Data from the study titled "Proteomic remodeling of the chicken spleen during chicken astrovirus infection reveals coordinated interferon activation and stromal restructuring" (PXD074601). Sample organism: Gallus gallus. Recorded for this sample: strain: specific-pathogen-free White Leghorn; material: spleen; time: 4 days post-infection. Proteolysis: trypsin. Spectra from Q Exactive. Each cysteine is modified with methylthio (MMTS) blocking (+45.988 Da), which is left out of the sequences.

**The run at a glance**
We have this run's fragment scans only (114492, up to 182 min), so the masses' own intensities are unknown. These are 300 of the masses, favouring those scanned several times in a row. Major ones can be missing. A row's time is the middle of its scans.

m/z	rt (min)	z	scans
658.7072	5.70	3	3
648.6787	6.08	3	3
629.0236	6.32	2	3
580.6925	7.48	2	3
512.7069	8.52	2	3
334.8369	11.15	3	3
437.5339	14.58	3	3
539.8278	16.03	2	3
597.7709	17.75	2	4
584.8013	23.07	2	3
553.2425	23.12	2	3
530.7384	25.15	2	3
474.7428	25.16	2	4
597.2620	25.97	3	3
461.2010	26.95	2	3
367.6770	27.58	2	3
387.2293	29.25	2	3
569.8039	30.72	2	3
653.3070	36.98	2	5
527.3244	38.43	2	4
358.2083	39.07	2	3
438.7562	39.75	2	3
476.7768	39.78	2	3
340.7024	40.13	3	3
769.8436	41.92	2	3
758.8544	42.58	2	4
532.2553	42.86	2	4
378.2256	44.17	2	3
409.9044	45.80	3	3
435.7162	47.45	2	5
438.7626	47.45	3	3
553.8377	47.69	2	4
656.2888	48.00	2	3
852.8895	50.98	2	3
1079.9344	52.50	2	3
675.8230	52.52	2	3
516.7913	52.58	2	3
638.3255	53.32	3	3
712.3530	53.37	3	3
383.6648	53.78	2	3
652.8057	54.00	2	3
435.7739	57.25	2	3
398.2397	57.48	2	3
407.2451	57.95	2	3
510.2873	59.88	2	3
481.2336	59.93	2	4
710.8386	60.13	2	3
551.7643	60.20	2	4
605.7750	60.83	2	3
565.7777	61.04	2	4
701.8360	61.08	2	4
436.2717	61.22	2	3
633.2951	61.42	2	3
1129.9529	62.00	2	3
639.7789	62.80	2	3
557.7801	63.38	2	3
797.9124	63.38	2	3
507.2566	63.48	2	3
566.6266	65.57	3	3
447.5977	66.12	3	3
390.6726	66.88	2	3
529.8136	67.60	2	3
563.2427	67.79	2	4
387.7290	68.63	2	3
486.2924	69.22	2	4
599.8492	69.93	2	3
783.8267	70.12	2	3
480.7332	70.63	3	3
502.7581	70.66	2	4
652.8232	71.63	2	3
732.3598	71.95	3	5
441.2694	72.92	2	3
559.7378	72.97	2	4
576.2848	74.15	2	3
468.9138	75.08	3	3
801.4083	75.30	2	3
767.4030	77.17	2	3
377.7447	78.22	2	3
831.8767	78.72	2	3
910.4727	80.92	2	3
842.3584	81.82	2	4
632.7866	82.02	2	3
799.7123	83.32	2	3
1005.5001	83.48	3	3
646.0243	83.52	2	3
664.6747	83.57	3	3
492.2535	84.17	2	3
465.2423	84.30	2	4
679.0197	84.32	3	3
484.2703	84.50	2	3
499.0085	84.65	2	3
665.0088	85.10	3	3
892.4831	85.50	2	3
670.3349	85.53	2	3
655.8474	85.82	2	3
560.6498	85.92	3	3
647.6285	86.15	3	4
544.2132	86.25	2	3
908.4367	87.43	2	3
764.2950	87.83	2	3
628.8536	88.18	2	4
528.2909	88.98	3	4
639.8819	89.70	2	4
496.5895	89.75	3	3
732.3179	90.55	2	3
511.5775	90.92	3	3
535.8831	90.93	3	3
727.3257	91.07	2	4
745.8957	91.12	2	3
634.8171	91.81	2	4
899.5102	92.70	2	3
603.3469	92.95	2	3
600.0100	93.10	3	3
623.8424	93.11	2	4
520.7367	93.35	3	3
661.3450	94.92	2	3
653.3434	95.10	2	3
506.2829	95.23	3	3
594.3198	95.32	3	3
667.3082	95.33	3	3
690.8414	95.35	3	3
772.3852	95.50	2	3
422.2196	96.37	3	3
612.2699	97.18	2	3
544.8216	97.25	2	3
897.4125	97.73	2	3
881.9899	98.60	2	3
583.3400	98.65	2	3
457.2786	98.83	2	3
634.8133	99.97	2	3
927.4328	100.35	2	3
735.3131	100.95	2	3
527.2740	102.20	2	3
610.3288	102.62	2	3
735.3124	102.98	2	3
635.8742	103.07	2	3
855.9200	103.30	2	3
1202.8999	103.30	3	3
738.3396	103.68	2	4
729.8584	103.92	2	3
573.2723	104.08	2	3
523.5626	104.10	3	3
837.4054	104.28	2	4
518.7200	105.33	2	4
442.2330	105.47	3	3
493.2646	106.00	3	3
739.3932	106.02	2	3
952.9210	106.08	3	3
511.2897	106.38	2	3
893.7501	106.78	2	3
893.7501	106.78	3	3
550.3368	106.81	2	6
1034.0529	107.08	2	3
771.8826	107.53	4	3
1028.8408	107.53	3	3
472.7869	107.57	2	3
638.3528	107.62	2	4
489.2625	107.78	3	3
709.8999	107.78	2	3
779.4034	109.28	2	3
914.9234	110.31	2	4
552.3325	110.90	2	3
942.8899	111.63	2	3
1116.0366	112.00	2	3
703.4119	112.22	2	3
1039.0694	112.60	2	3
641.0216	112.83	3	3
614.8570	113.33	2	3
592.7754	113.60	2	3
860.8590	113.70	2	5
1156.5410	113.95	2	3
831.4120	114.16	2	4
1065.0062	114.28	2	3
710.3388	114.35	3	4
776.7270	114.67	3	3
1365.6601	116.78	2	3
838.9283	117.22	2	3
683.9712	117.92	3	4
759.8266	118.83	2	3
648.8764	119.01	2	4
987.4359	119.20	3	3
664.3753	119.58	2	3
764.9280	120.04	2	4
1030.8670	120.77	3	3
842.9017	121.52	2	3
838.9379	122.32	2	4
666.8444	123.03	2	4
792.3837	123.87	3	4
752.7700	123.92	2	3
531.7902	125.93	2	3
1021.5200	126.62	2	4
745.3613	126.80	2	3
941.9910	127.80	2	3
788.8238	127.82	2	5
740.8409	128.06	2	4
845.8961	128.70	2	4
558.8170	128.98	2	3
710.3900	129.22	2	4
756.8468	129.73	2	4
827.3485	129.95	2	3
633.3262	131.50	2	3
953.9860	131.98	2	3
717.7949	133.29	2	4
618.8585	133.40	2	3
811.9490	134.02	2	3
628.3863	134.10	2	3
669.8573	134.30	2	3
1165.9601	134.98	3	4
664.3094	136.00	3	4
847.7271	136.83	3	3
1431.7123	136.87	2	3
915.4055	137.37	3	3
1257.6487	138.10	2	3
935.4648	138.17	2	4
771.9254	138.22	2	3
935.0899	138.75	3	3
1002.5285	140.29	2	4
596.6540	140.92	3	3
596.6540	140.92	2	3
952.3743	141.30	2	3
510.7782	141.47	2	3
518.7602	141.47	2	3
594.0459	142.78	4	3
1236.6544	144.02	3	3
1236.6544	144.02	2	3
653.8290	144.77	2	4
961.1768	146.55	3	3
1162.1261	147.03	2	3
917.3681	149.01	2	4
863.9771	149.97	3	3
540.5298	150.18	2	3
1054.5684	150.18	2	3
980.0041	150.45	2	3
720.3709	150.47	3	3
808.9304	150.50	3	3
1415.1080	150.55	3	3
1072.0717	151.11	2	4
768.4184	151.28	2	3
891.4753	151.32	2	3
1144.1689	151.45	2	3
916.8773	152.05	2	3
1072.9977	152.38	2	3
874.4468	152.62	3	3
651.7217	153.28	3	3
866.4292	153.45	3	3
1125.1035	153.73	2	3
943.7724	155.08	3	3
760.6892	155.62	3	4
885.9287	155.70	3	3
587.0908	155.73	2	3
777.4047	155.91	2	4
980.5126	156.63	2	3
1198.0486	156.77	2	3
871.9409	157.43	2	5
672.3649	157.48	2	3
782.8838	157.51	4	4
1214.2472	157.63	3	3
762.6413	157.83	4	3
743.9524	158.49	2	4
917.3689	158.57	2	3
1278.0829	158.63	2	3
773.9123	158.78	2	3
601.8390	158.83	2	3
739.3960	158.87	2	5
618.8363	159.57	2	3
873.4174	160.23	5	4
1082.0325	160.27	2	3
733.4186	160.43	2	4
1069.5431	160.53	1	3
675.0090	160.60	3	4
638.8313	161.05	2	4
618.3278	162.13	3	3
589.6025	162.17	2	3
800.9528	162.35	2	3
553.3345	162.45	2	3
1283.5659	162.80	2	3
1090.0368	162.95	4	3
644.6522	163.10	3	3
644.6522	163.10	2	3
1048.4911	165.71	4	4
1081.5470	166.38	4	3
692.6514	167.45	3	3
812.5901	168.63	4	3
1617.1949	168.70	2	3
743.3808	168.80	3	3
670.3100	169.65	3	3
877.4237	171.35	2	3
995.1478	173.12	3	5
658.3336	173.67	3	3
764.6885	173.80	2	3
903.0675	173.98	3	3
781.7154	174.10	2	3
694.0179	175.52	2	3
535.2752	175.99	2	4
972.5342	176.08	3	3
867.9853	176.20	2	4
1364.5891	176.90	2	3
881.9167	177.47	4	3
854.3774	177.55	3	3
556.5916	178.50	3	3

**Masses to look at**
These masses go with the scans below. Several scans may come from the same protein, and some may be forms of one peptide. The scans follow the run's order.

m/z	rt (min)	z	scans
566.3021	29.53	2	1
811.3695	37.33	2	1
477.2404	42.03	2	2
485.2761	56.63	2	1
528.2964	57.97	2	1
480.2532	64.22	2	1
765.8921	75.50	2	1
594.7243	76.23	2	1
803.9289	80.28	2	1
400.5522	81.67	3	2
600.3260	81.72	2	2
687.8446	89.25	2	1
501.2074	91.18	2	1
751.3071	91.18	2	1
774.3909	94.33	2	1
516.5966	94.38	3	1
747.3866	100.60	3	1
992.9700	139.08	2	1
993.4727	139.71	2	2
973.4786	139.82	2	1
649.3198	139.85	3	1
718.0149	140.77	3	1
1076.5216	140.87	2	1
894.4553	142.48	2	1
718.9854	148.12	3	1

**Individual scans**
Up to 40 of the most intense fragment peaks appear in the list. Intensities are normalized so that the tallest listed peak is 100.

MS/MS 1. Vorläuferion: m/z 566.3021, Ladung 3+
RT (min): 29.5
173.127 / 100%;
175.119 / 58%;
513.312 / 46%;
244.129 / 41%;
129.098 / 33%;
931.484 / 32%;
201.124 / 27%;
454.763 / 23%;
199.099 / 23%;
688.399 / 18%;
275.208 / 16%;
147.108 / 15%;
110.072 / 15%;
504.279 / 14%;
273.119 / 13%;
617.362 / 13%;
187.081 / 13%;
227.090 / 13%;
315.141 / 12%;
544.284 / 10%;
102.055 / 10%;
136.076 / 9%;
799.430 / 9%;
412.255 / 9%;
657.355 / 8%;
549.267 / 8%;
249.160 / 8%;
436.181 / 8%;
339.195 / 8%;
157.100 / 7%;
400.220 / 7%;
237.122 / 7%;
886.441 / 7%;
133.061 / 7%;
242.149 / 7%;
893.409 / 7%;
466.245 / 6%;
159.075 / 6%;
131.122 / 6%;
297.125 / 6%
Peptide call: no confident match

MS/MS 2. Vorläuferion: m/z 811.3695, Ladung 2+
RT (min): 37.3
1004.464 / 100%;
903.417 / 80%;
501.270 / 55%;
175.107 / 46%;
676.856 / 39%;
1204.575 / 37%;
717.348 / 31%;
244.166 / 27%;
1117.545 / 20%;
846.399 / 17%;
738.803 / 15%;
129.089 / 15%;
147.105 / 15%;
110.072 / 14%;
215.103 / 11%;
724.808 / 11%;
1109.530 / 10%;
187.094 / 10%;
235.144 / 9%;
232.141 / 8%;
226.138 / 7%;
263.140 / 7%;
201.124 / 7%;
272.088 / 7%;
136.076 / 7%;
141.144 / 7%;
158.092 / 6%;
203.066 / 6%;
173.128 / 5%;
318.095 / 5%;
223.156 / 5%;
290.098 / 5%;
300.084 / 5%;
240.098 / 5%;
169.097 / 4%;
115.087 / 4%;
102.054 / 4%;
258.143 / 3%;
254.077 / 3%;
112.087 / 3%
Peptide call: not identified

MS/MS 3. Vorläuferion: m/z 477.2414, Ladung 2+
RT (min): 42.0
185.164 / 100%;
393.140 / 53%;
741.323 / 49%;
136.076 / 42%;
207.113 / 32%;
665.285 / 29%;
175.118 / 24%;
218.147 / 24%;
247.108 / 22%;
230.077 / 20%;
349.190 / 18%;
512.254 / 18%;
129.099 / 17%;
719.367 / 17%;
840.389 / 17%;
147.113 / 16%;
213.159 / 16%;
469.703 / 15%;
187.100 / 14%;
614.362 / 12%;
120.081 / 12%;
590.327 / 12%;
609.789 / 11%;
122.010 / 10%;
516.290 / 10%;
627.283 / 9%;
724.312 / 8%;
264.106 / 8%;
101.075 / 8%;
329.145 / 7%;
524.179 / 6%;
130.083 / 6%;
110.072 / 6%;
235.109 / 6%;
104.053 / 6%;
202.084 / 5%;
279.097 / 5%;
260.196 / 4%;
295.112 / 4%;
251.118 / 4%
Peptide call: LVNDYMAK
Conf.: 99%
Alternatives: none in contention
Protein: S-(hydroxymethyl)glutathione dehydrogenase (RCJMB04_12i19, Q5ZK81)
Peaks accounted for:
mz,ion
104.053,immonium M
136.076,immonium Y
147.113,y1
185.164,a2
202.084,internal ND-CO
213.159,b2
218.147,y2
230.077,internal ND
279.097,internal DY
295.112,internal YM
329.145,internal VND
349.190,y3
393.140,internal NDY
512.254,y4
524.179,internal NDYM
627.283,y5
741.323,y6
840.389,y7

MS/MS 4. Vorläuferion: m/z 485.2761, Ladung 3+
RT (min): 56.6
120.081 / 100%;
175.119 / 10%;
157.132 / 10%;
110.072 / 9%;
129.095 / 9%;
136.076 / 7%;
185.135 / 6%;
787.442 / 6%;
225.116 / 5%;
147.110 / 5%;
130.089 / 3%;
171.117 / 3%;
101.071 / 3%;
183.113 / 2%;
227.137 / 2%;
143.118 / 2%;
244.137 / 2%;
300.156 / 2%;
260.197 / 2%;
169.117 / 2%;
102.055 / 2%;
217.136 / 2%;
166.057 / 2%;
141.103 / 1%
Peptide call: no reliable match

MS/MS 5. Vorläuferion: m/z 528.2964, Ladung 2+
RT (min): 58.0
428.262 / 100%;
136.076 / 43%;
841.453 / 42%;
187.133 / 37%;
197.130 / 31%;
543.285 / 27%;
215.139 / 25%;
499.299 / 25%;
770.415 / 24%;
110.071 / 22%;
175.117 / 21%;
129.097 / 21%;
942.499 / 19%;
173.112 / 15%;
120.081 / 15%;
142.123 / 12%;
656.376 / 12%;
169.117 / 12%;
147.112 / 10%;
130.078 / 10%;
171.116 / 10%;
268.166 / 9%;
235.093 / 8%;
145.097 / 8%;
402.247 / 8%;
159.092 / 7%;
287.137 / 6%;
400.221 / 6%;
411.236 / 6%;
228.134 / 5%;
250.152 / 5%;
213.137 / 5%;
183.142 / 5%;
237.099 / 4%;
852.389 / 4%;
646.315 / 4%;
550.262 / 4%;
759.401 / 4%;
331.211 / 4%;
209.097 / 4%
Peptide call: ITANIDPVGR
Conf.: 99%
Alternatives: none in contention
Protein: Uncharacterized protein (RCJMB04_8d24, Q5ZL15)
Peaks accounted for:
mz,ion
175.117,y1
197.130,b2-H2O
215.139,b2
228.134,internal NI
268.166,b3-H2O
287.137,internal TAN
331.211,y3
400.221,b4
411.236,y4-NH3
428.262,y4
543.285,y5
656.376,y6
770.415,y7
841.453,y8
942.499,y9

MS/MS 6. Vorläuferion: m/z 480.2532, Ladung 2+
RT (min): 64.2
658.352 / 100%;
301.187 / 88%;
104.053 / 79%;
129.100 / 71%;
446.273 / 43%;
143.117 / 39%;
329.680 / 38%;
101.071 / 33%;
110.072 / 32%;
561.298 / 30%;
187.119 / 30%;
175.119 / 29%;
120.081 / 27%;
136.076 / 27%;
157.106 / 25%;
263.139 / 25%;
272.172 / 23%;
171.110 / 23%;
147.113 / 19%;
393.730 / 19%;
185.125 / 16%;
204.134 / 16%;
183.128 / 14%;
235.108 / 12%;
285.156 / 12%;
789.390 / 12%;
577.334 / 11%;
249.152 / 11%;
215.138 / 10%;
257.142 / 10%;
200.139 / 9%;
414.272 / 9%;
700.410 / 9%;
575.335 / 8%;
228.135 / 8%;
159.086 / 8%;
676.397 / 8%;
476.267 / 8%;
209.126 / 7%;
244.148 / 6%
Peptide call: GLMPDGTIR
Conf.: 99%
Alternatives: none in contention
Protein: S-(hydroxymethyl)glutathione dehydrogenase (RCJMB04_12i19, Q5ZK81)
Peaks accounted for:
mz,ion
104.053,immonium M
143.117,a2
171.110,b2
175.119,y1
329.680,y6(2+)
446.273,y4
561.298,y5
658.352,y6
789.390,y7

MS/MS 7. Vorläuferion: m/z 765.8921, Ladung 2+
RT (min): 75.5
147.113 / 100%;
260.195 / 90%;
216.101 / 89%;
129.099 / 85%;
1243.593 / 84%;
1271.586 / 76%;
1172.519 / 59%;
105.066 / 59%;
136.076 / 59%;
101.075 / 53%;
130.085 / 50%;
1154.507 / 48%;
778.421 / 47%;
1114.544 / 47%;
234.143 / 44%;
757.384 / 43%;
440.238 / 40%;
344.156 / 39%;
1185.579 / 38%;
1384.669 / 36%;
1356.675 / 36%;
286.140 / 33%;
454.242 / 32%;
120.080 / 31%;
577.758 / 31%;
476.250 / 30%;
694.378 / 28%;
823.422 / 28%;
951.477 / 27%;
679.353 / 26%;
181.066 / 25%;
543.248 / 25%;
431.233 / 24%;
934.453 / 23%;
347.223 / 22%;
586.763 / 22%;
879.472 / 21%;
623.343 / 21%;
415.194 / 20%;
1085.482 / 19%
Peptide call: REPAPGAVTCGSVLK
Conf.: 99%
Alternatives: none in contention
Protein: Stromal cell derived factor 2 like 1 (SDF2L1, Q5ZIB0)
Peaks accounted for:
mz,ion
130.085,y1-NH3
147.113,y1
260.195,y2
431.233,b9-H2O(2+)
440.238,b9(2+)
454.242,b4
543.248,b11(2+)
577.758,b12-H2O(2+)
586.763,b12(2+)
679.353,b7
757.384,parent-NH3(2+)
778.421,b8
879.472,b9
1085.482,b11
1154.507,b12-H2O
1172.519,b12
1243.593,a13
1271.586,b13
1356.675,y14-H2O
1384.669,b14

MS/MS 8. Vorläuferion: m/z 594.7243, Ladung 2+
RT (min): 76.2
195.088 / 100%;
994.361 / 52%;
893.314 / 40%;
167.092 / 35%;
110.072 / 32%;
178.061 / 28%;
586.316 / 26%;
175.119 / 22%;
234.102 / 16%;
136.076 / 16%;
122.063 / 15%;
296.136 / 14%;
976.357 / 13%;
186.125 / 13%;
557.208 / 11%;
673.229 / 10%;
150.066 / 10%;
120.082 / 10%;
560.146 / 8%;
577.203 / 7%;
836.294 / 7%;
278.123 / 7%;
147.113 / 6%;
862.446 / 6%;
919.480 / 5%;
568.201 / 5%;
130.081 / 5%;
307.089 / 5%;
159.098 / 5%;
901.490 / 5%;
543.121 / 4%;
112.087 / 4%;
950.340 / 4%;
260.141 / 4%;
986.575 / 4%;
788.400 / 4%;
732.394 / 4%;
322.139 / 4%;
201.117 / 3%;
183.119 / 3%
Peptide call: GHTGYLSCCR
Conf.: 99%
Alternatives: none in contention
Protein: Uncharacterized protein (RCJMB04_8d24, Q5ZL15)
Peaks accounted for:
mz,ion
110.072,immonium H
112.087,immonium R-NH3
136.076,immonium Y
167.092,a2
175.119,y1
195.088,b2
278.123,b3-H2O
296.136,b3
307.089,y2-NH3
322.139,internal TGY
543.121,y4-NH3
557.208,y9-H2O(2+)
560.146,y4
673.229,y5
836.294,y6
893.314,y7
976.357,y8-H2O
994.361,y8

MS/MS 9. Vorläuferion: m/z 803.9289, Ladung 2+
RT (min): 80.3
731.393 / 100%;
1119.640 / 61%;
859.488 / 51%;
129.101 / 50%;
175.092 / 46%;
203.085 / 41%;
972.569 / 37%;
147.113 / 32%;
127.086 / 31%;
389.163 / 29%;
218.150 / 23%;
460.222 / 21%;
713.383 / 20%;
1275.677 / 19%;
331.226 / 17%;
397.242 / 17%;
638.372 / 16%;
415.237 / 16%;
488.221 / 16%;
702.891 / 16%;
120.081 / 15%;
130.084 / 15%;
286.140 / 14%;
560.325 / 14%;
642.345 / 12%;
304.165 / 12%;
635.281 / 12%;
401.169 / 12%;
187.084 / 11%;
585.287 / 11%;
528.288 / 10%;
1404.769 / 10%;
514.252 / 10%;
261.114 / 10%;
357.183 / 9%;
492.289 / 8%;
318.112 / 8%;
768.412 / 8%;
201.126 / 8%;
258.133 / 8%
Peptide call: AMEGVFIKPSTDLAK
Conf.: 99%
Alternatives: none in contention
Protein: Stromal cell derived factor 2 like 1 (SDF2L1, Q5ZIB0)
Peaks accounted for:
mz,ion
120.081,immonium F
129.101,y1-H2O
130.084,y1-NH3
147.113,y1
175.092,a2
201.126,y2-NH3
203.085,b2
218.150,y2
286.140,internal EGV
304.165,internal GVF
318.112,internal MEG
401.169,internal PSTD
460.222,a5
488.221,b5
514.252,internal PSTDL
560.325,y10(2+)
585.287,internal PSTDLA
635.281,b6
638.372,y12(2+)
702.891,y13(2+)
713.383,y7-H2O
731.393,y7
768.412,y14(2+)
859.488,y8
972.569,y9
1119.640,y10
1404.769,y13

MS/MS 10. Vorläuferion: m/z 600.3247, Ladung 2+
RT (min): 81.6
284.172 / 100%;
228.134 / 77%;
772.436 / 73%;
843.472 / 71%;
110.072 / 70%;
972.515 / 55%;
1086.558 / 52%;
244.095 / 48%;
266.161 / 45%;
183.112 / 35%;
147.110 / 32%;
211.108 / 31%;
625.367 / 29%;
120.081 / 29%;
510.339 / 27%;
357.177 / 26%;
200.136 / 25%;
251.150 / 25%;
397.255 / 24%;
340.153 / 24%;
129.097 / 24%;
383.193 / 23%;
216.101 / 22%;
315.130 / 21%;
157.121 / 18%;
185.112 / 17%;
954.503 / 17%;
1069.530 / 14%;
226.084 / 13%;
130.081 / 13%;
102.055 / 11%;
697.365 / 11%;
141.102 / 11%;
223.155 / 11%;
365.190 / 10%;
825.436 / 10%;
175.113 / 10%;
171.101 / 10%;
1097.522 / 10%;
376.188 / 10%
Peptide call: INEAFDLLHK
Conf.: 99%
Alternatives: none in contention
Protein: S-(hydroxymethyl)glutathione dehydrogenase (RCJMB04_12i19, Q5ZK81)
Peaks accounted for:
mz,ion
102.055,immonium E
110.072,immonium H
120.081,immonium F
211.108,b2-NH3
223.155,internal LH-CO
226.084,internal NE-H2O
228.134,b2
244.095,internal NE
251.150,internal LH
266.161,y2-H2O
284.172,y2
315.130,internal NEA
340.153,b3-NH3
357.177,b3
376.188,internal FDL
397.255,y3
510.339,y4
625.367,y5
772.436,y6
843.472,y7
954.503,y8-H2O
972.515,y8
1069.530,y9-NH3
1086.558,y9

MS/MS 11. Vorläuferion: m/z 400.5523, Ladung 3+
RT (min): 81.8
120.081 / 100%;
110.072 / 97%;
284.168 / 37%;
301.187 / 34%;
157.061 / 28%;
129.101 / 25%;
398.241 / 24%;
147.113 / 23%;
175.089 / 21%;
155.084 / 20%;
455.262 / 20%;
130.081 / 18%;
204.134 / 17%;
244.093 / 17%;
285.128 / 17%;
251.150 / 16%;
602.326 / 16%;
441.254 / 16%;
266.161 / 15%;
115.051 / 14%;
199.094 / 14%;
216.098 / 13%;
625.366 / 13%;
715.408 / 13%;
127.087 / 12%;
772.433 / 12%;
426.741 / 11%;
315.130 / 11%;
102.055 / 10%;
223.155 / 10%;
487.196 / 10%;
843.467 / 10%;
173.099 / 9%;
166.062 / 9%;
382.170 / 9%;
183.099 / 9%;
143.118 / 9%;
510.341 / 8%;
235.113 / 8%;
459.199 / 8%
The same neutral mass as scan 10, at another charge and at about the same time. Shared peaks include scan 10's y2, y4, y5, y6 and y7.
Peptide call: INEAFDLLHK
Conf.: 99%
Alternatives: none in contention
Protein: S-(hydroxymethyl)glutathione dehydrogenase (RCJMB04_12i19, Q5ZK81)
Peaks accounted for:
mz,ion
102.055,immonium E
110.072,immonium H
120.081,immonium F
129.101,y1-H2O
147.113,y1
266.161,y2-H2O
284.168,y2
315.130,internal NEA
510.341,y4
625.366,y5
772.433,y6
843.467,y7

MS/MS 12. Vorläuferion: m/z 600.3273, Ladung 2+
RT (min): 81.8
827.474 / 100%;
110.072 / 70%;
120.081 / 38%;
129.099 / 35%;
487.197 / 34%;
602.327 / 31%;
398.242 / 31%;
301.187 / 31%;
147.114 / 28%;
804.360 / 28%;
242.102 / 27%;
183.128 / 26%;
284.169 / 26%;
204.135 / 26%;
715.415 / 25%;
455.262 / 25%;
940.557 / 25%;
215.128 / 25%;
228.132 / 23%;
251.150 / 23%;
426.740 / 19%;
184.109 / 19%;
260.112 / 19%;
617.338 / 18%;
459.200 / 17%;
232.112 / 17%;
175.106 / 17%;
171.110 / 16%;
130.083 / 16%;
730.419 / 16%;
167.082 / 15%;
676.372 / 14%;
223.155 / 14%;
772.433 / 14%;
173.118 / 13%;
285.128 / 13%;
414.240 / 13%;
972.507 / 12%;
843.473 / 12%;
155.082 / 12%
Same neutral mass as scan 11, in a different charge state and at about the same time. The peaks in common include scan 11's y1, y2, y6 and y7.
Peptide call: INEAFDLLHK
Conf.: 98%
Alternatives: none in contention
Protein: S-(hydroxymethyl)glutathione dehydrogenase (RCJMB04_12i19, Q5ZK81)
Peaks accounted for:
mz,ion
110.072,immonium H
120.081,immonium F
130.083,y1-NH3
147.114,y1
228.132,b2
284.169,y2
772.433,y6
843.473,y7
972.507,y8

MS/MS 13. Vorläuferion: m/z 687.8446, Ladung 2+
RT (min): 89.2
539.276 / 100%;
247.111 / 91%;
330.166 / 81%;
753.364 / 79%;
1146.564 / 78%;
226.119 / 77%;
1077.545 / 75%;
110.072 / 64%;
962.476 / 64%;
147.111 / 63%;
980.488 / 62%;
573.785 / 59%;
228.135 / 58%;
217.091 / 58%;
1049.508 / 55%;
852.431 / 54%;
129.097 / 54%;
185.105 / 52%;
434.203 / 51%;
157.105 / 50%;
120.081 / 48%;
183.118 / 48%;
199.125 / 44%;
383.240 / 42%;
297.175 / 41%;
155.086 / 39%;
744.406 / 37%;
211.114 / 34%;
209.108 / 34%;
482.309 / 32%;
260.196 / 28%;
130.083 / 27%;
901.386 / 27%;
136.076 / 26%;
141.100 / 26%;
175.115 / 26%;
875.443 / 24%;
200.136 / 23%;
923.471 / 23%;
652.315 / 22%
Peptide call: EPAPGAVTCGSVLK
Conf.: 99%
Alternatives: none in contention
Protein: Stromal cell derived factor 2 like 1 (SDF2L1, Q5ZIB0)
Peaks accounted for:
mz,ion
147.111,y1
226.119,internal APG
228.135,internal GAV
260.196,y2
434.203,b5-H2O
539.276,y11(2+)
652.315,y6
753.364,y7
852.431,y8
923.471,y9
962.476,y10-H2O
980.488,y10
1077.545,y11

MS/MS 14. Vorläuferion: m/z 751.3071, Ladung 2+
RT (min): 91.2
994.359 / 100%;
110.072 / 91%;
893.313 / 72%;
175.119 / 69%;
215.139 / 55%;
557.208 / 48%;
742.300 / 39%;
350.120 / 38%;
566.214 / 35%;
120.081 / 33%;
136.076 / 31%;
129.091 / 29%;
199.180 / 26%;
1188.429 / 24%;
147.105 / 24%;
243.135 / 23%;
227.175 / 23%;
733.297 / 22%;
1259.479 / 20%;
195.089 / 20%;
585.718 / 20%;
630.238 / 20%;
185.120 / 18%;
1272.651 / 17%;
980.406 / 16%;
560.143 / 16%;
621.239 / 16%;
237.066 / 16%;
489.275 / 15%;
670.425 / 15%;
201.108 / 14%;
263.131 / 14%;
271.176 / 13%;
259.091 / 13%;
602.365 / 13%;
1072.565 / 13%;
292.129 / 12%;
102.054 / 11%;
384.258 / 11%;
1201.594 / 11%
Against scan 8, the neutral mass is about 313.17 Da heavier. Shared peaks include that scan's y1, y4, y7 and y8.
Peptide call: ELAGHTGYLSCCR
Conf.: 99%
Alternatives: none in contention
Protein: Uncharacterized protein (RCJMB04_8d24, Q5ZL15)
Peaks accounted for:
mz,ion
102.054,a1
110.072,immonium H
136.076,immonium Y
175.119,y1
195.089,internal GH
215.139,a2
243.135,b2
350.120,internal LSC
557.208,y9-H2O(2+)
560.143,y4
566.214,y9(2+)
585.718,y10-H2O(2+)
621.239,y11-H2O(2+)
630.238,y11(2+)
742.300,parent-H2O(2+)
893.313,y7
994.359,y8
1188.429,y10
1259.479,y11

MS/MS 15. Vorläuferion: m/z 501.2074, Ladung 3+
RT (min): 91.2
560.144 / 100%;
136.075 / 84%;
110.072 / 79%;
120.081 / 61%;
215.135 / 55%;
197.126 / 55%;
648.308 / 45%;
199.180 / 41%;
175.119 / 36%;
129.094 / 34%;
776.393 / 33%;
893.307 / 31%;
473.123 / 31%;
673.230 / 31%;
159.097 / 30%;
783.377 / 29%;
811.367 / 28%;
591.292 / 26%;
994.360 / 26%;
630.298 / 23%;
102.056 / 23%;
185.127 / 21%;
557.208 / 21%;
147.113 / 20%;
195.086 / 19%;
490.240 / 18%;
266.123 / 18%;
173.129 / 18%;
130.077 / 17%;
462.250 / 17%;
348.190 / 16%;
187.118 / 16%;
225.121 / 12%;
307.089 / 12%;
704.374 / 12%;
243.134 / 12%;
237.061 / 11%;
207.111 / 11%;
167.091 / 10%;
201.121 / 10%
Same neutral mass as scan 14, at another charge and at about the same time. Recurring here: scan 14's b2, y1, y4, y7 and y8.
Peptide call: ELAGHTGYLSCCR
Conf.: 99%
Alternatives: none in contention
Protein: Uncharacterized protein (RCJMB04_8d24, Q5ZL15)
Peaks accounted for:
mz,ion
102.056,a1
110.072,immonium H
136.075,immonium Y
175.119,y1
185.127,internal LA
195.086,internal GH
225.121,b2-H2O
237.061,y3(2+)
243.134,b2
266.123,internal AGH
307.089,y2-NH3
490.240,b5-H2O
557.208,y9-H2O(2+)
560.144,y4
591.292,b6-H2O
648.308,b7-H2O
673.230,y5
811.367,b8-H2O
893.307,y7
994.360,y8

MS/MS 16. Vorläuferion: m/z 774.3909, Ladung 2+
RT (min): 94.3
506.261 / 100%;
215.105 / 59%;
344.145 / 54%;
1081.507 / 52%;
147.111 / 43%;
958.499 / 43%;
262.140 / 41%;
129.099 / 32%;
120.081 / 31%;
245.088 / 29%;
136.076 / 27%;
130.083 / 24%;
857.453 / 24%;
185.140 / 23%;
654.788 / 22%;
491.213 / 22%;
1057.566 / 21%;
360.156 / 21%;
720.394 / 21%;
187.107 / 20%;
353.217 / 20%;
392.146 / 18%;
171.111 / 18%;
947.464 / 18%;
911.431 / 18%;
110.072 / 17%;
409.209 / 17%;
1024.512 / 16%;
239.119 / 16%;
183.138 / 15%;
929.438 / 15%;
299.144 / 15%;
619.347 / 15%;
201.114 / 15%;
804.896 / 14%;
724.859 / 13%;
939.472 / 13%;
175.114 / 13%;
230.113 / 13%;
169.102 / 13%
Peptide call: VDEFVTHTLPFDK
Conf.: 99%
Alternatives: none in contention
Protein: S-(hydroxymethyl)glutathione dehydrogenase (RCJMB04_12i19, Q5ZK81)
Peaks accounted for:
mz,ion
110.072,immonium H
120.081,immonium F
147.111,y1
187.107,a2
215.105,b2
262.140,y2
344.145,b3
360.156,internal PFD
392.146,internal DEF
409.209,y3
491.213,b4
506.261,y4
619.347,y5
720.394,y6
724.859,y12(2+)
857.453,y7
911.431,b8-H2O
929.438,b8
958.499,y8
1024.512,b9-H2O
1057.566,y9

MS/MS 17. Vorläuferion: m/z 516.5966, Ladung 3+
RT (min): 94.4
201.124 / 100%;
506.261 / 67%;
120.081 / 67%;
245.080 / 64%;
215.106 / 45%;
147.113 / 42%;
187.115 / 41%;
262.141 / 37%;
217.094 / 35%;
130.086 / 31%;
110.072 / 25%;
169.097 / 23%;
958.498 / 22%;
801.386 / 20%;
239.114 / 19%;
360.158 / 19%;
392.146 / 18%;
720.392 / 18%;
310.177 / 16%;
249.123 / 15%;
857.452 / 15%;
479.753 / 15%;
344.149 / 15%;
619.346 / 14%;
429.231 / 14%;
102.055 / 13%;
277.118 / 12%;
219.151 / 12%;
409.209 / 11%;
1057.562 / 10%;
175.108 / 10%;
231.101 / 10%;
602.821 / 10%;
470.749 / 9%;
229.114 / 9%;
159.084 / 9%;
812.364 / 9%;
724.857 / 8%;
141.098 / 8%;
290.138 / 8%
The same neutral mass as scan 16, at another charge and at about the same time. Recurring here: that scan's y3, y4, y5, y6, y7, y8, y9 and y12(2+).
Peptide call: VDEFVTHTLPFDK
Conf.: 99%
Alternatives: none in contention
Protein: S-(hydroxymethyl)glutathione dehydrogenase (RCJMB04_12i19, Q5ZK81)
Peaks accounted for:
mz,ion
102.055,immonium E
110.072,immonium H
120.081,immonium F
130.086,y1-NH3
147.113,y1
201.124,internal VT
215.106,b2
239.114,internal TH
249.123,internal EF-CO
262.141,y2
277.118,internal EF
310.177,y5(2+)
344.149,b3
360.158,internal PFD
392.146,internal DEF
409.209,y3
429.231,y7(2+)
470.749,y8-H2O(2+)
479.753,y8(2+)
506.261,y4
602.821,y10(2+)
619.346,y5
720.392,y6
724.857,y12(2+)
857.452,y7
958.498,y8
1057.562,y9

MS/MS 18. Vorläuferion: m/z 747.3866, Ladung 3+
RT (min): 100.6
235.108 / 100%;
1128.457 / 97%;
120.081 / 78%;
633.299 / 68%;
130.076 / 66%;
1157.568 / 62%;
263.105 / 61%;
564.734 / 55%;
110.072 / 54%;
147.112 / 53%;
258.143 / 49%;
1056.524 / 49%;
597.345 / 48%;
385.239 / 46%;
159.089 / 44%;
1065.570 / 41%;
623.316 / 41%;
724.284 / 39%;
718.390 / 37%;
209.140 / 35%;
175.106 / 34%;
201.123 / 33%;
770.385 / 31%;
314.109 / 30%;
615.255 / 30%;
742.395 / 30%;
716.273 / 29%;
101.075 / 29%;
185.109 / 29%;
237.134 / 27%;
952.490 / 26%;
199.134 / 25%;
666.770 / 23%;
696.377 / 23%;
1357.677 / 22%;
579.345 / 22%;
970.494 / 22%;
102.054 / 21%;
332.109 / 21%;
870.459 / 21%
Peptide call: HVGTEVFLSITGEQYGHPIR
Conf.: 99%
Alternatives: none in contention
Protein: Stromal cell derived factor 2 like 1 (SDF2L1, Q5ZIB0)
Peaks accounted for:
mz,ion
102.054,immonium E
110.072,immonium H
120.081,immonium F
209.140,a2
237.134,b2
258.143,internal VGT
579.345,y5
623.316,b6
742.395,y6
770.385,b7
870.459,y7
952.490,b9-H2O
970.494,b9
1056.524,y9
1065.570,b10-H2O
1157.568,y10
1357.677,y12

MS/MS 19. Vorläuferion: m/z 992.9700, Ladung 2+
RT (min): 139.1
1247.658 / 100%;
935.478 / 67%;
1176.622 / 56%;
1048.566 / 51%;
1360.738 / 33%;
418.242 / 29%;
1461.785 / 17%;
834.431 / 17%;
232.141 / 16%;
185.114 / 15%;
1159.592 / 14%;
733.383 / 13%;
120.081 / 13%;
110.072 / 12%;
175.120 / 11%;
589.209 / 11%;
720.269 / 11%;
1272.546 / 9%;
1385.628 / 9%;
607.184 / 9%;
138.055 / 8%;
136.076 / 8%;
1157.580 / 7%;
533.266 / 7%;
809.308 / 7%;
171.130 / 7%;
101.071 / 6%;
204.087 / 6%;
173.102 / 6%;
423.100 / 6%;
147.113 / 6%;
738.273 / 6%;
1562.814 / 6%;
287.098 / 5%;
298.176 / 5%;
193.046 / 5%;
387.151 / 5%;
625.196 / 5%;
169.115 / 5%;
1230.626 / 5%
Peptide call: ACSDTTLAQITTSLDSVGR
Conf.: 99%
Alternatives: none in contention
Protein: a variant or close relative of Uncharacterized protein (RCJMB04_8d24, Q5ZL15)
Peaks accounted for:
mz,ion
101.071,immonium Q
175.120,y1
193.046,a2
232.141,y2
418.242,y4
423.100,b4
533.266,y5
607.184,b6-H2O
625.196,b6
720.269,b7-H2O
733.383,y7
738.273,b7
809.308,b8
834.431,y8
935.478,y9
1048.566,y10
1159.592,y11-NH3
1176.622,y11
1230.626,y12-NH3
1247.658,y12
1360.738,y13
1461.785,y14

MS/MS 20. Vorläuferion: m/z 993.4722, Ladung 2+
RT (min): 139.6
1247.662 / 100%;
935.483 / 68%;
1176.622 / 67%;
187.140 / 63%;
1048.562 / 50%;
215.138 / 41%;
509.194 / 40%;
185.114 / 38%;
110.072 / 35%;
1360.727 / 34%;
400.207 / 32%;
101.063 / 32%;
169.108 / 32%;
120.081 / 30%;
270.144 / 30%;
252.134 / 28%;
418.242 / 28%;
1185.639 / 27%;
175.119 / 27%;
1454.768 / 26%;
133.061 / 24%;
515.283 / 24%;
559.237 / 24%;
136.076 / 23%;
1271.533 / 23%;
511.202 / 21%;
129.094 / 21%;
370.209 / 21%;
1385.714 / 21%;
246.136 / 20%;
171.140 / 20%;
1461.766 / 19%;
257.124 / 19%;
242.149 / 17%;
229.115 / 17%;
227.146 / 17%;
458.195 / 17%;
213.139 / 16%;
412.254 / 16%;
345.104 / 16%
Peptide call: ACSDTTLAQITTSLDSVGR picked at isotope +1
Conf.: 90%
Alternatives: none in contention
Protein: a variant or close relative of Uncharacterized protein (RCJMB04_8d24, Q5ZL15)
Peaks accounted for:
mz,ion
175.119,y1
418.242,y4
935.483,y9
1048.562,y10
1176.622,y11
1247.662,y12

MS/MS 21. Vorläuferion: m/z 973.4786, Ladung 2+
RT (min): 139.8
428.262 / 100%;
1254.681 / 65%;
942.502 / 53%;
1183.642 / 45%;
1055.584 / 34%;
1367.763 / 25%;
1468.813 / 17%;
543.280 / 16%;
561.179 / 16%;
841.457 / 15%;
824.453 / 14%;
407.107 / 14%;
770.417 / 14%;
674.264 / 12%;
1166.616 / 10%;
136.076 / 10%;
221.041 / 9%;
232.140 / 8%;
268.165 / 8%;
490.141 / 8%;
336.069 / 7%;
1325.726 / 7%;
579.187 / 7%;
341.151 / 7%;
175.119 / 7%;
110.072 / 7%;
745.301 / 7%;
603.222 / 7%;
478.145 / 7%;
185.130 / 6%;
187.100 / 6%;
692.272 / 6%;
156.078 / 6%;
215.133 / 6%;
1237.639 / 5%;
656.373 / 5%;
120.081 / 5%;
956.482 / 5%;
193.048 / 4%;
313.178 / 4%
Against scan 5, this peptide measures about 890.36 Da heavier. The peaks in common include that scan's y1, y4, y6, y7, y8 and y9.
Peptide call: ACADATLAQITANIDPVGR
Conf.: 99%
Alternatives: none in contention
Protein: Uncharacterized protein (RCJMB04_8d24, Q5ZL15)
Peaks accounted for:
mz,ion
175.119,y1
185.130,internal LA
193.048,a2
221.041,b2
232.140,y2
336.069,internal CAD
407.107,b4
428.262,y4
478.145,b5
561.179,b6-H2O
579.187,b6
656.373,y6
674.264,b7-H2O
692.272,b7
745.301,b8-H2O
770.417,y7
841.457,y8
942.502,y9
1055.584,y10
1166.616,y11-NH3
1183.642,y11
1254.681,y12
1367.763,y13
1468.813,y14

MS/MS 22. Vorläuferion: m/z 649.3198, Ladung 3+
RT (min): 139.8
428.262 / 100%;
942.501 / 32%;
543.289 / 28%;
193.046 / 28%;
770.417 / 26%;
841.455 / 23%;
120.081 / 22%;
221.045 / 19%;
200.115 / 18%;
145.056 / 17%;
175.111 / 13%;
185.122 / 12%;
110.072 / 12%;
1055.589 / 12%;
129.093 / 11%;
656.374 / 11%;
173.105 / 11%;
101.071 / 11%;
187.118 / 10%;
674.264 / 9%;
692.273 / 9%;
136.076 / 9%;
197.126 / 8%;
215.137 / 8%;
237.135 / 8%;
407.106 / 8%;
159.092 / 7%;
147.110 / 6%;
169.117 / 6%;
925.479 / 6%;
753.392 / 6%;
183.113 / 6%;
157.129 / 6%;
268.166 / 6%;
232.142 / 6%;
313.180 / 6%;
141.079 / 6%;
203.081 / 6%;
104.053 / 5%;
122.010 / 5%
The same neutral mass as scan 21, at another charge and at about the same time. Recurring here: scan 21's b7, y2, y4, y6, y7, y8, y9 and y10.
Peptide call: ACADATLAQITANIDPVGR
Conf.: 99%
Alternatives: none in contention
Protein: Uncharacterized protein (RCJMB04_8d24, Q5ZL15)
Peaks accounted for:
mz,ion
101.071,immonium Q
193.046,a2
232.142,y2
407.106,b4
428.262,y4
543.289,y5
656.374,y6
674.264,b7-H2O
692.273,b7
753.392,y7-NH3
770.417,y7
841.455,y8
925.479,y9-NH3
942.501,y9
1055.589,y10

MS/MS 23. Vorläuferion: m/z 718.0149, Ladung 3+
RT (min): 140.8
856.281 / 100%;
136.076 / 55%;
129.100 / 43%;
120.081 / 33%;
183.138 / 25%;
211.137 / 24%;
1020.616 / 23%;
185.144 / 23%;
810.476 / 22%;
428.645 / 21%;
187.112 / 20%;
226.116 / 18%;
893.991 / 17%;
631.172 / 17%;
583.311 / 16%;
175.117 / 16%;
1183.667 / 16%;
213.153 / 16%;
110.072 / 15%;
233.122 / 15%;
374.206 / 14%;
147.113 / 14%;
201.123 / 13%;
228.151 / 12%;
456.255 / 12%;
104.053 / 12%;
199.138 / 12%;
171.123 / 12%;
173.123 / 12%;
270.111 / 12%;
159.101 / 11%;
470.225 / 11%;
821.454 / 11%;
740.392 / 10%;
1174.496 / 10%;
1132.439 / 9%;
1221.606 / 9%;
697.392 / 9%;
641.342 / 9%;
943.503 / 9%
Peptide call: VKPGDTVIPLYIPQCGECK
Conf.: 90%
Alternatives: none in contention
Protein: S-(hydroxymethyl)glutathione dehydrogenase (RCJMB04_12i19, Q5ZK81)
Peaks accounted for:
mz,ion
136.076,immonium Y
147.113,y1
270.111,internal PGD
374.206,internal PLY
428.645,y7(2+)
470.225,internal PGDTV
583.311,internal PGDTVI
631.172,y5
697.392,b7
810.476,b8
856.281,y7
1020.616,b10
1132.439,y9
1183.667,b11

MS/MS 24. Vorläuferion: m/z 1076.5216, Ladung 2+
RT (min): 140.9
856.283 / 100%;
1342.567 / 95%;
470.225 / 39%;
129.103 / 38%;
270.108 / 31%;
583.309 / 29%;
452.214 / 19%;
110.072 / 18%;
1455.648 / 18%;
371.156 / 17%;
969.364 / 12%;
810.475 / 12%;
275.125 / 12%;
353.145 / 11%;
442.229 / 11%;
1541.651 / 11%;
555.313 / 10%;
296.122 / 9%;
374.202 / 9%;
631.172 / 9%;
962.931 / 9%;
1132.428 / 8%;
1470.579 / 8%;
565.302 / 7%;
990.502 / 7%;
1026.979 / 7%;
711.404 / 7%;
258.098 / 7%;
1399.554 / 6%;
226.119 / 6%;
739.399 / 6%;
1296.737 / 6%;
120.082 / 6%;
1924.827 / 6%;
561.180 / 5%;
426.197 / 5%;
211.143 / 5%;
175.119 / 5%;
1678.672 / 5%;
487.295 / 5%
Same neutral mass as scan 23, at another charge and at about the same time. The peaks in common include that scan's b8, y5, y7 and y9.
Peptide call: VKPGDTVIPLYIPQCGECK
Conf.: 90%
Alternatives: none in contention
Protein: S-(hydroxymethyl)glutathione dehydrogenase (RCJMB04_12i19, Q5ZK81)
Peaks accounted for:
mz,ion
129.103,y1-H2O
211.143,b2-NH3
226.119,internal PQ
270.108,internal PGD
371.156,internal PGDT
470.225,internal PGDTV
561.180,internal PQCGE
583.309,internal PGDTVI
631.172,y5
810.475,b8
856.283,y7
962.931,y17(2+)
969.364,y8
1026.979,y18(2+)
1132.428,y9
1296.737,b12
1342.567,y11
1455.648,y12

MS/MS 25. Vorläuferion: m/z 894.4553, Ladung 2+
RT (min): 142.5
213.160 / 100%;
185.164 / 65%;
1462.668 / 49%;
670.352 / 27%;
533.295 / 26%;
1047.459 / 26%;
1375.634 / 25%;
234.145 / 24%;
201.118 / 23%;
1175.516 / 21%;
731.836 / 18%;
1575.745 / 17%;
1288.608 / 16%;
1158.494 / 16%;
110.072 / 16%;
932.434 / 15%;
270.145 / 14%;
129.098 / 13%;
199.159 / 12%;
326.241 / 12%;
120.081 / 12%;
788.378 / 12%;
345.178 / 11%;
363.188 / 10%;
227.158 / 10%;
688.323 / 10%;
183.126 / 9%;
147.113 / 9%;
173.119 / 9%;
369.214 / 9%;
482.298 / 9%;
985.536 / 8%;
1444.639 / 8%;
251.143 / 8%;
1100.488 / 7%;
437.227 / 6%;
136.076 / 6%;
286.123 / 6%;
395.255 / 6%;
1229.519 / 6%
Peptide call: VLISSLQDCLHGIESK
Conf.: 99%
Alternatives: none in contention
Protein: Cleavage and polyadenylation specificity factor subunit 6 (CPSF6, Q5ZL34)
Peaks accounted for:
mz,ion
110.072,immonium H
147.113,y1
185.164,a2
213.160,b2
234.145,y2
326.241,b3
345.178,y3-H2O
363.188,y3
482.298,b5-H2O
533.295,y5
670.352,y6
688.323,y12(2+)
731.836,y13(2+)
788.378,y14(2+)
932.434,y8
1047.459,y9
1158.494,y10-NH3
1175.516,y10
1288.608,y11
1375.634,y12
1462.668,y13
1575.745,y14

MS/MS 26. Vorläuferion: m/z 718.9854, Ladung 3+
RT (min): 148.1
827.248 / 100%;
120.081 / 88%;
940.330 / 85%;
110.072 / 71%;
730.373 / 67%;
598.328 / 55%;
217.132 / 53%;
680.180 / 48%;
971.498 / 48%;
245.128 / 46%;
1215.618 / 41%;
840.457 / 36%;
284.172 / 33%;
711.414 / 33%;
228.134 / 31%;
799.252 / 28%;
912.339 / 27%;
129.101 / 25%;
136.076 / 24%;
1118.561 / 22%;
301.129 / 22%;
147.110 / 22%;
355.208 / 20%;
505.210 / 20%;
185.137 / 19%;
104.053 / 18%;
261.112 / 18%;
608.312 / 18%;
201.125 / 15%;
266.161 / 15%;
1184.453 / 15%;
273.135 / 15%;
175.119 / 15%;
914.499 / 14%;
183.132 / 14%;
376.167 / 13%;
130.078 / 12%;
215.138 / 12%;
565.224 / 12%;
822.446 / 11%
Peptide call: HYDCDFLPFMEIGSVAHK
Conf.: 99%
Alternatives: none in contention
Protein: Protein wntless homolog (WLS, Q5ZLR1)
Peaks accounted for:
mz,ion
104.053,immonium M
110.072,immonium H
120.081,immonium F
129.101,y1-H2O
136.076,immonium Y
147.110,y1
217.132,internal PF-CO
245.128,internal PF
266.161,y2-H2O
273.135,a2
284.172,y2
301.129,b2
355.208,y3
376.167,internal PFM
505.210,internal PFME
598.328,y6
608.312,y11(2+)
680.180,b5
711.414,y7
799.252,a6
822.446,y8-H2O
827.248,b6
840.457,y8
912.339,a7
940.330,b7
971.498,y9
1118.561,y10
1184.453,b9
1215.618,y11

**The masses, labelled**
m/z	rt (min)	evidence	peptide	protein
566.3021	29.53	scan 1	unknown	-
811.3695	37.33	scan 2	unknown	-
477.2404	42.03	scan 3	LVNDYMAK	S-(hydroxymethyl)glutathione dehydrogenase (Q5ZK81)
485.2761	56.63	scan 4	unknown	-
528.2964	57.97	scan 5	ITANIDPVGR	Uncharacterized protein (Q5ZL15)
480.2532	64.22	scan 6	GLMPDGTIR	S-(hydroxymethyl)glutathione dehydrogenase (Q5ZK81)
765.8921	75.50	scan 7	REPAPGAVTCGSVLK	SDF2L1
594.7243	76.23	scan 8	GHTGYLSCCR	Uncharacterized protein (Q5ZL15)
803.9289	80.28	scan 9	AMEGVFIKPSTDLAK	SDF2L1
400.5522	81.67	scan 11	INEAFDLLHK	S-(hydroxymethyl)glutathione dehydrogenase (Q5ZK81)
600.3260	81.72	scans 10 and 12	INEAFDLLHK	S-(hydroxymethyl)glutathione dehydrogenase (Q5ZK81)
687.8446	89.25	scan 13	EPAPGAVTCGSVLK	SDF2L1
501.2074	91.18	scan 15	ELAGHTGYLSCCR	Uncharacterized protein (Q5ZL15)
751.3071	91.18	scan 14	ELAGHTGYLSCCR	Uncharacterized protein (Q5ZL15)
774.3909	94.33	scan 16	VDEFVTHTLPFDK	S-(hydroxymethyl)glutathione dehydrogenase (Q5ZK81)
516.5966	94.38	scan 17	VDEFVTHTLPFDK	S-(hydroxymethyl)glutathione dehydrogenase (Q5ZK81)
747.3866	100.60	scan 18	HVGTEVFLSITGEQYGHPIR	SDF2L1
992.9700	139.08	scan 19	ACSDTTLAQITTSLDSVGR	a variant or close relative of Uncharacterized protein (Q5ZL15)
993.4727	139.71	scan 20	ACSDTTLAQITTSLDSVGR picked at isotope +1	a variant or close relative of Uncharacterized protein (Q5ZL15)
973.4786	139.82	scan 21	ACADATLAQITANIDPVGR	Uncharacterized protein (Q5ZL15)
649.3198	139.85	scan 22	ACADATLAQITANIDPVGR	Uncharacterized protein (Q5ZL15)
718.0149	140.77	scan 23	VKPGDTVIPLYIPQCGECK	S-(hydroxymethyl)glutathione dehydrogenase (Q5ZK81)
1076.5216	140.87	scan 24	VKPGDTVIPLYIPQCGECK	S-(hydroxymethyl)glutathione dehydrogenase (Q5ZK81)
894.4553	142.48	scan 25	VLISSLQDCLHGIESK	CPSF6
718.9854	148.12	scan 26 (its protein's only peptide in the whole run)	HYDCDFLPFMEIGSVAHK	WLS (rests on one peptide)

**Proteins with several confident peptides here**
- Scans 3, 6, 10, 11, 12, 16, 17, 23 and 24: 5 peptides of S-(hydroxymethyl)glutathione dehydrogenase (RCJMB04_12i19, Q5ZK81). These scans cover residues 83-101, 121-129, 331-338 and 342-364 of its 374 residues.
- Scans 5, 8, 14, 15, 19, 20, 21 and 22: 5 peptides of Uncharacterized protein (RCJMB04_8d24, Q5ZL15) or of its close relatives.
- Scans 7, 9, 13 and 18: 4 peptides of Stromal cell derived factor 2 like 1 (SDF2L1, Q5ZIB0). These scans cover residues 20-34, 155-174 and 193-207 of its 211 residues.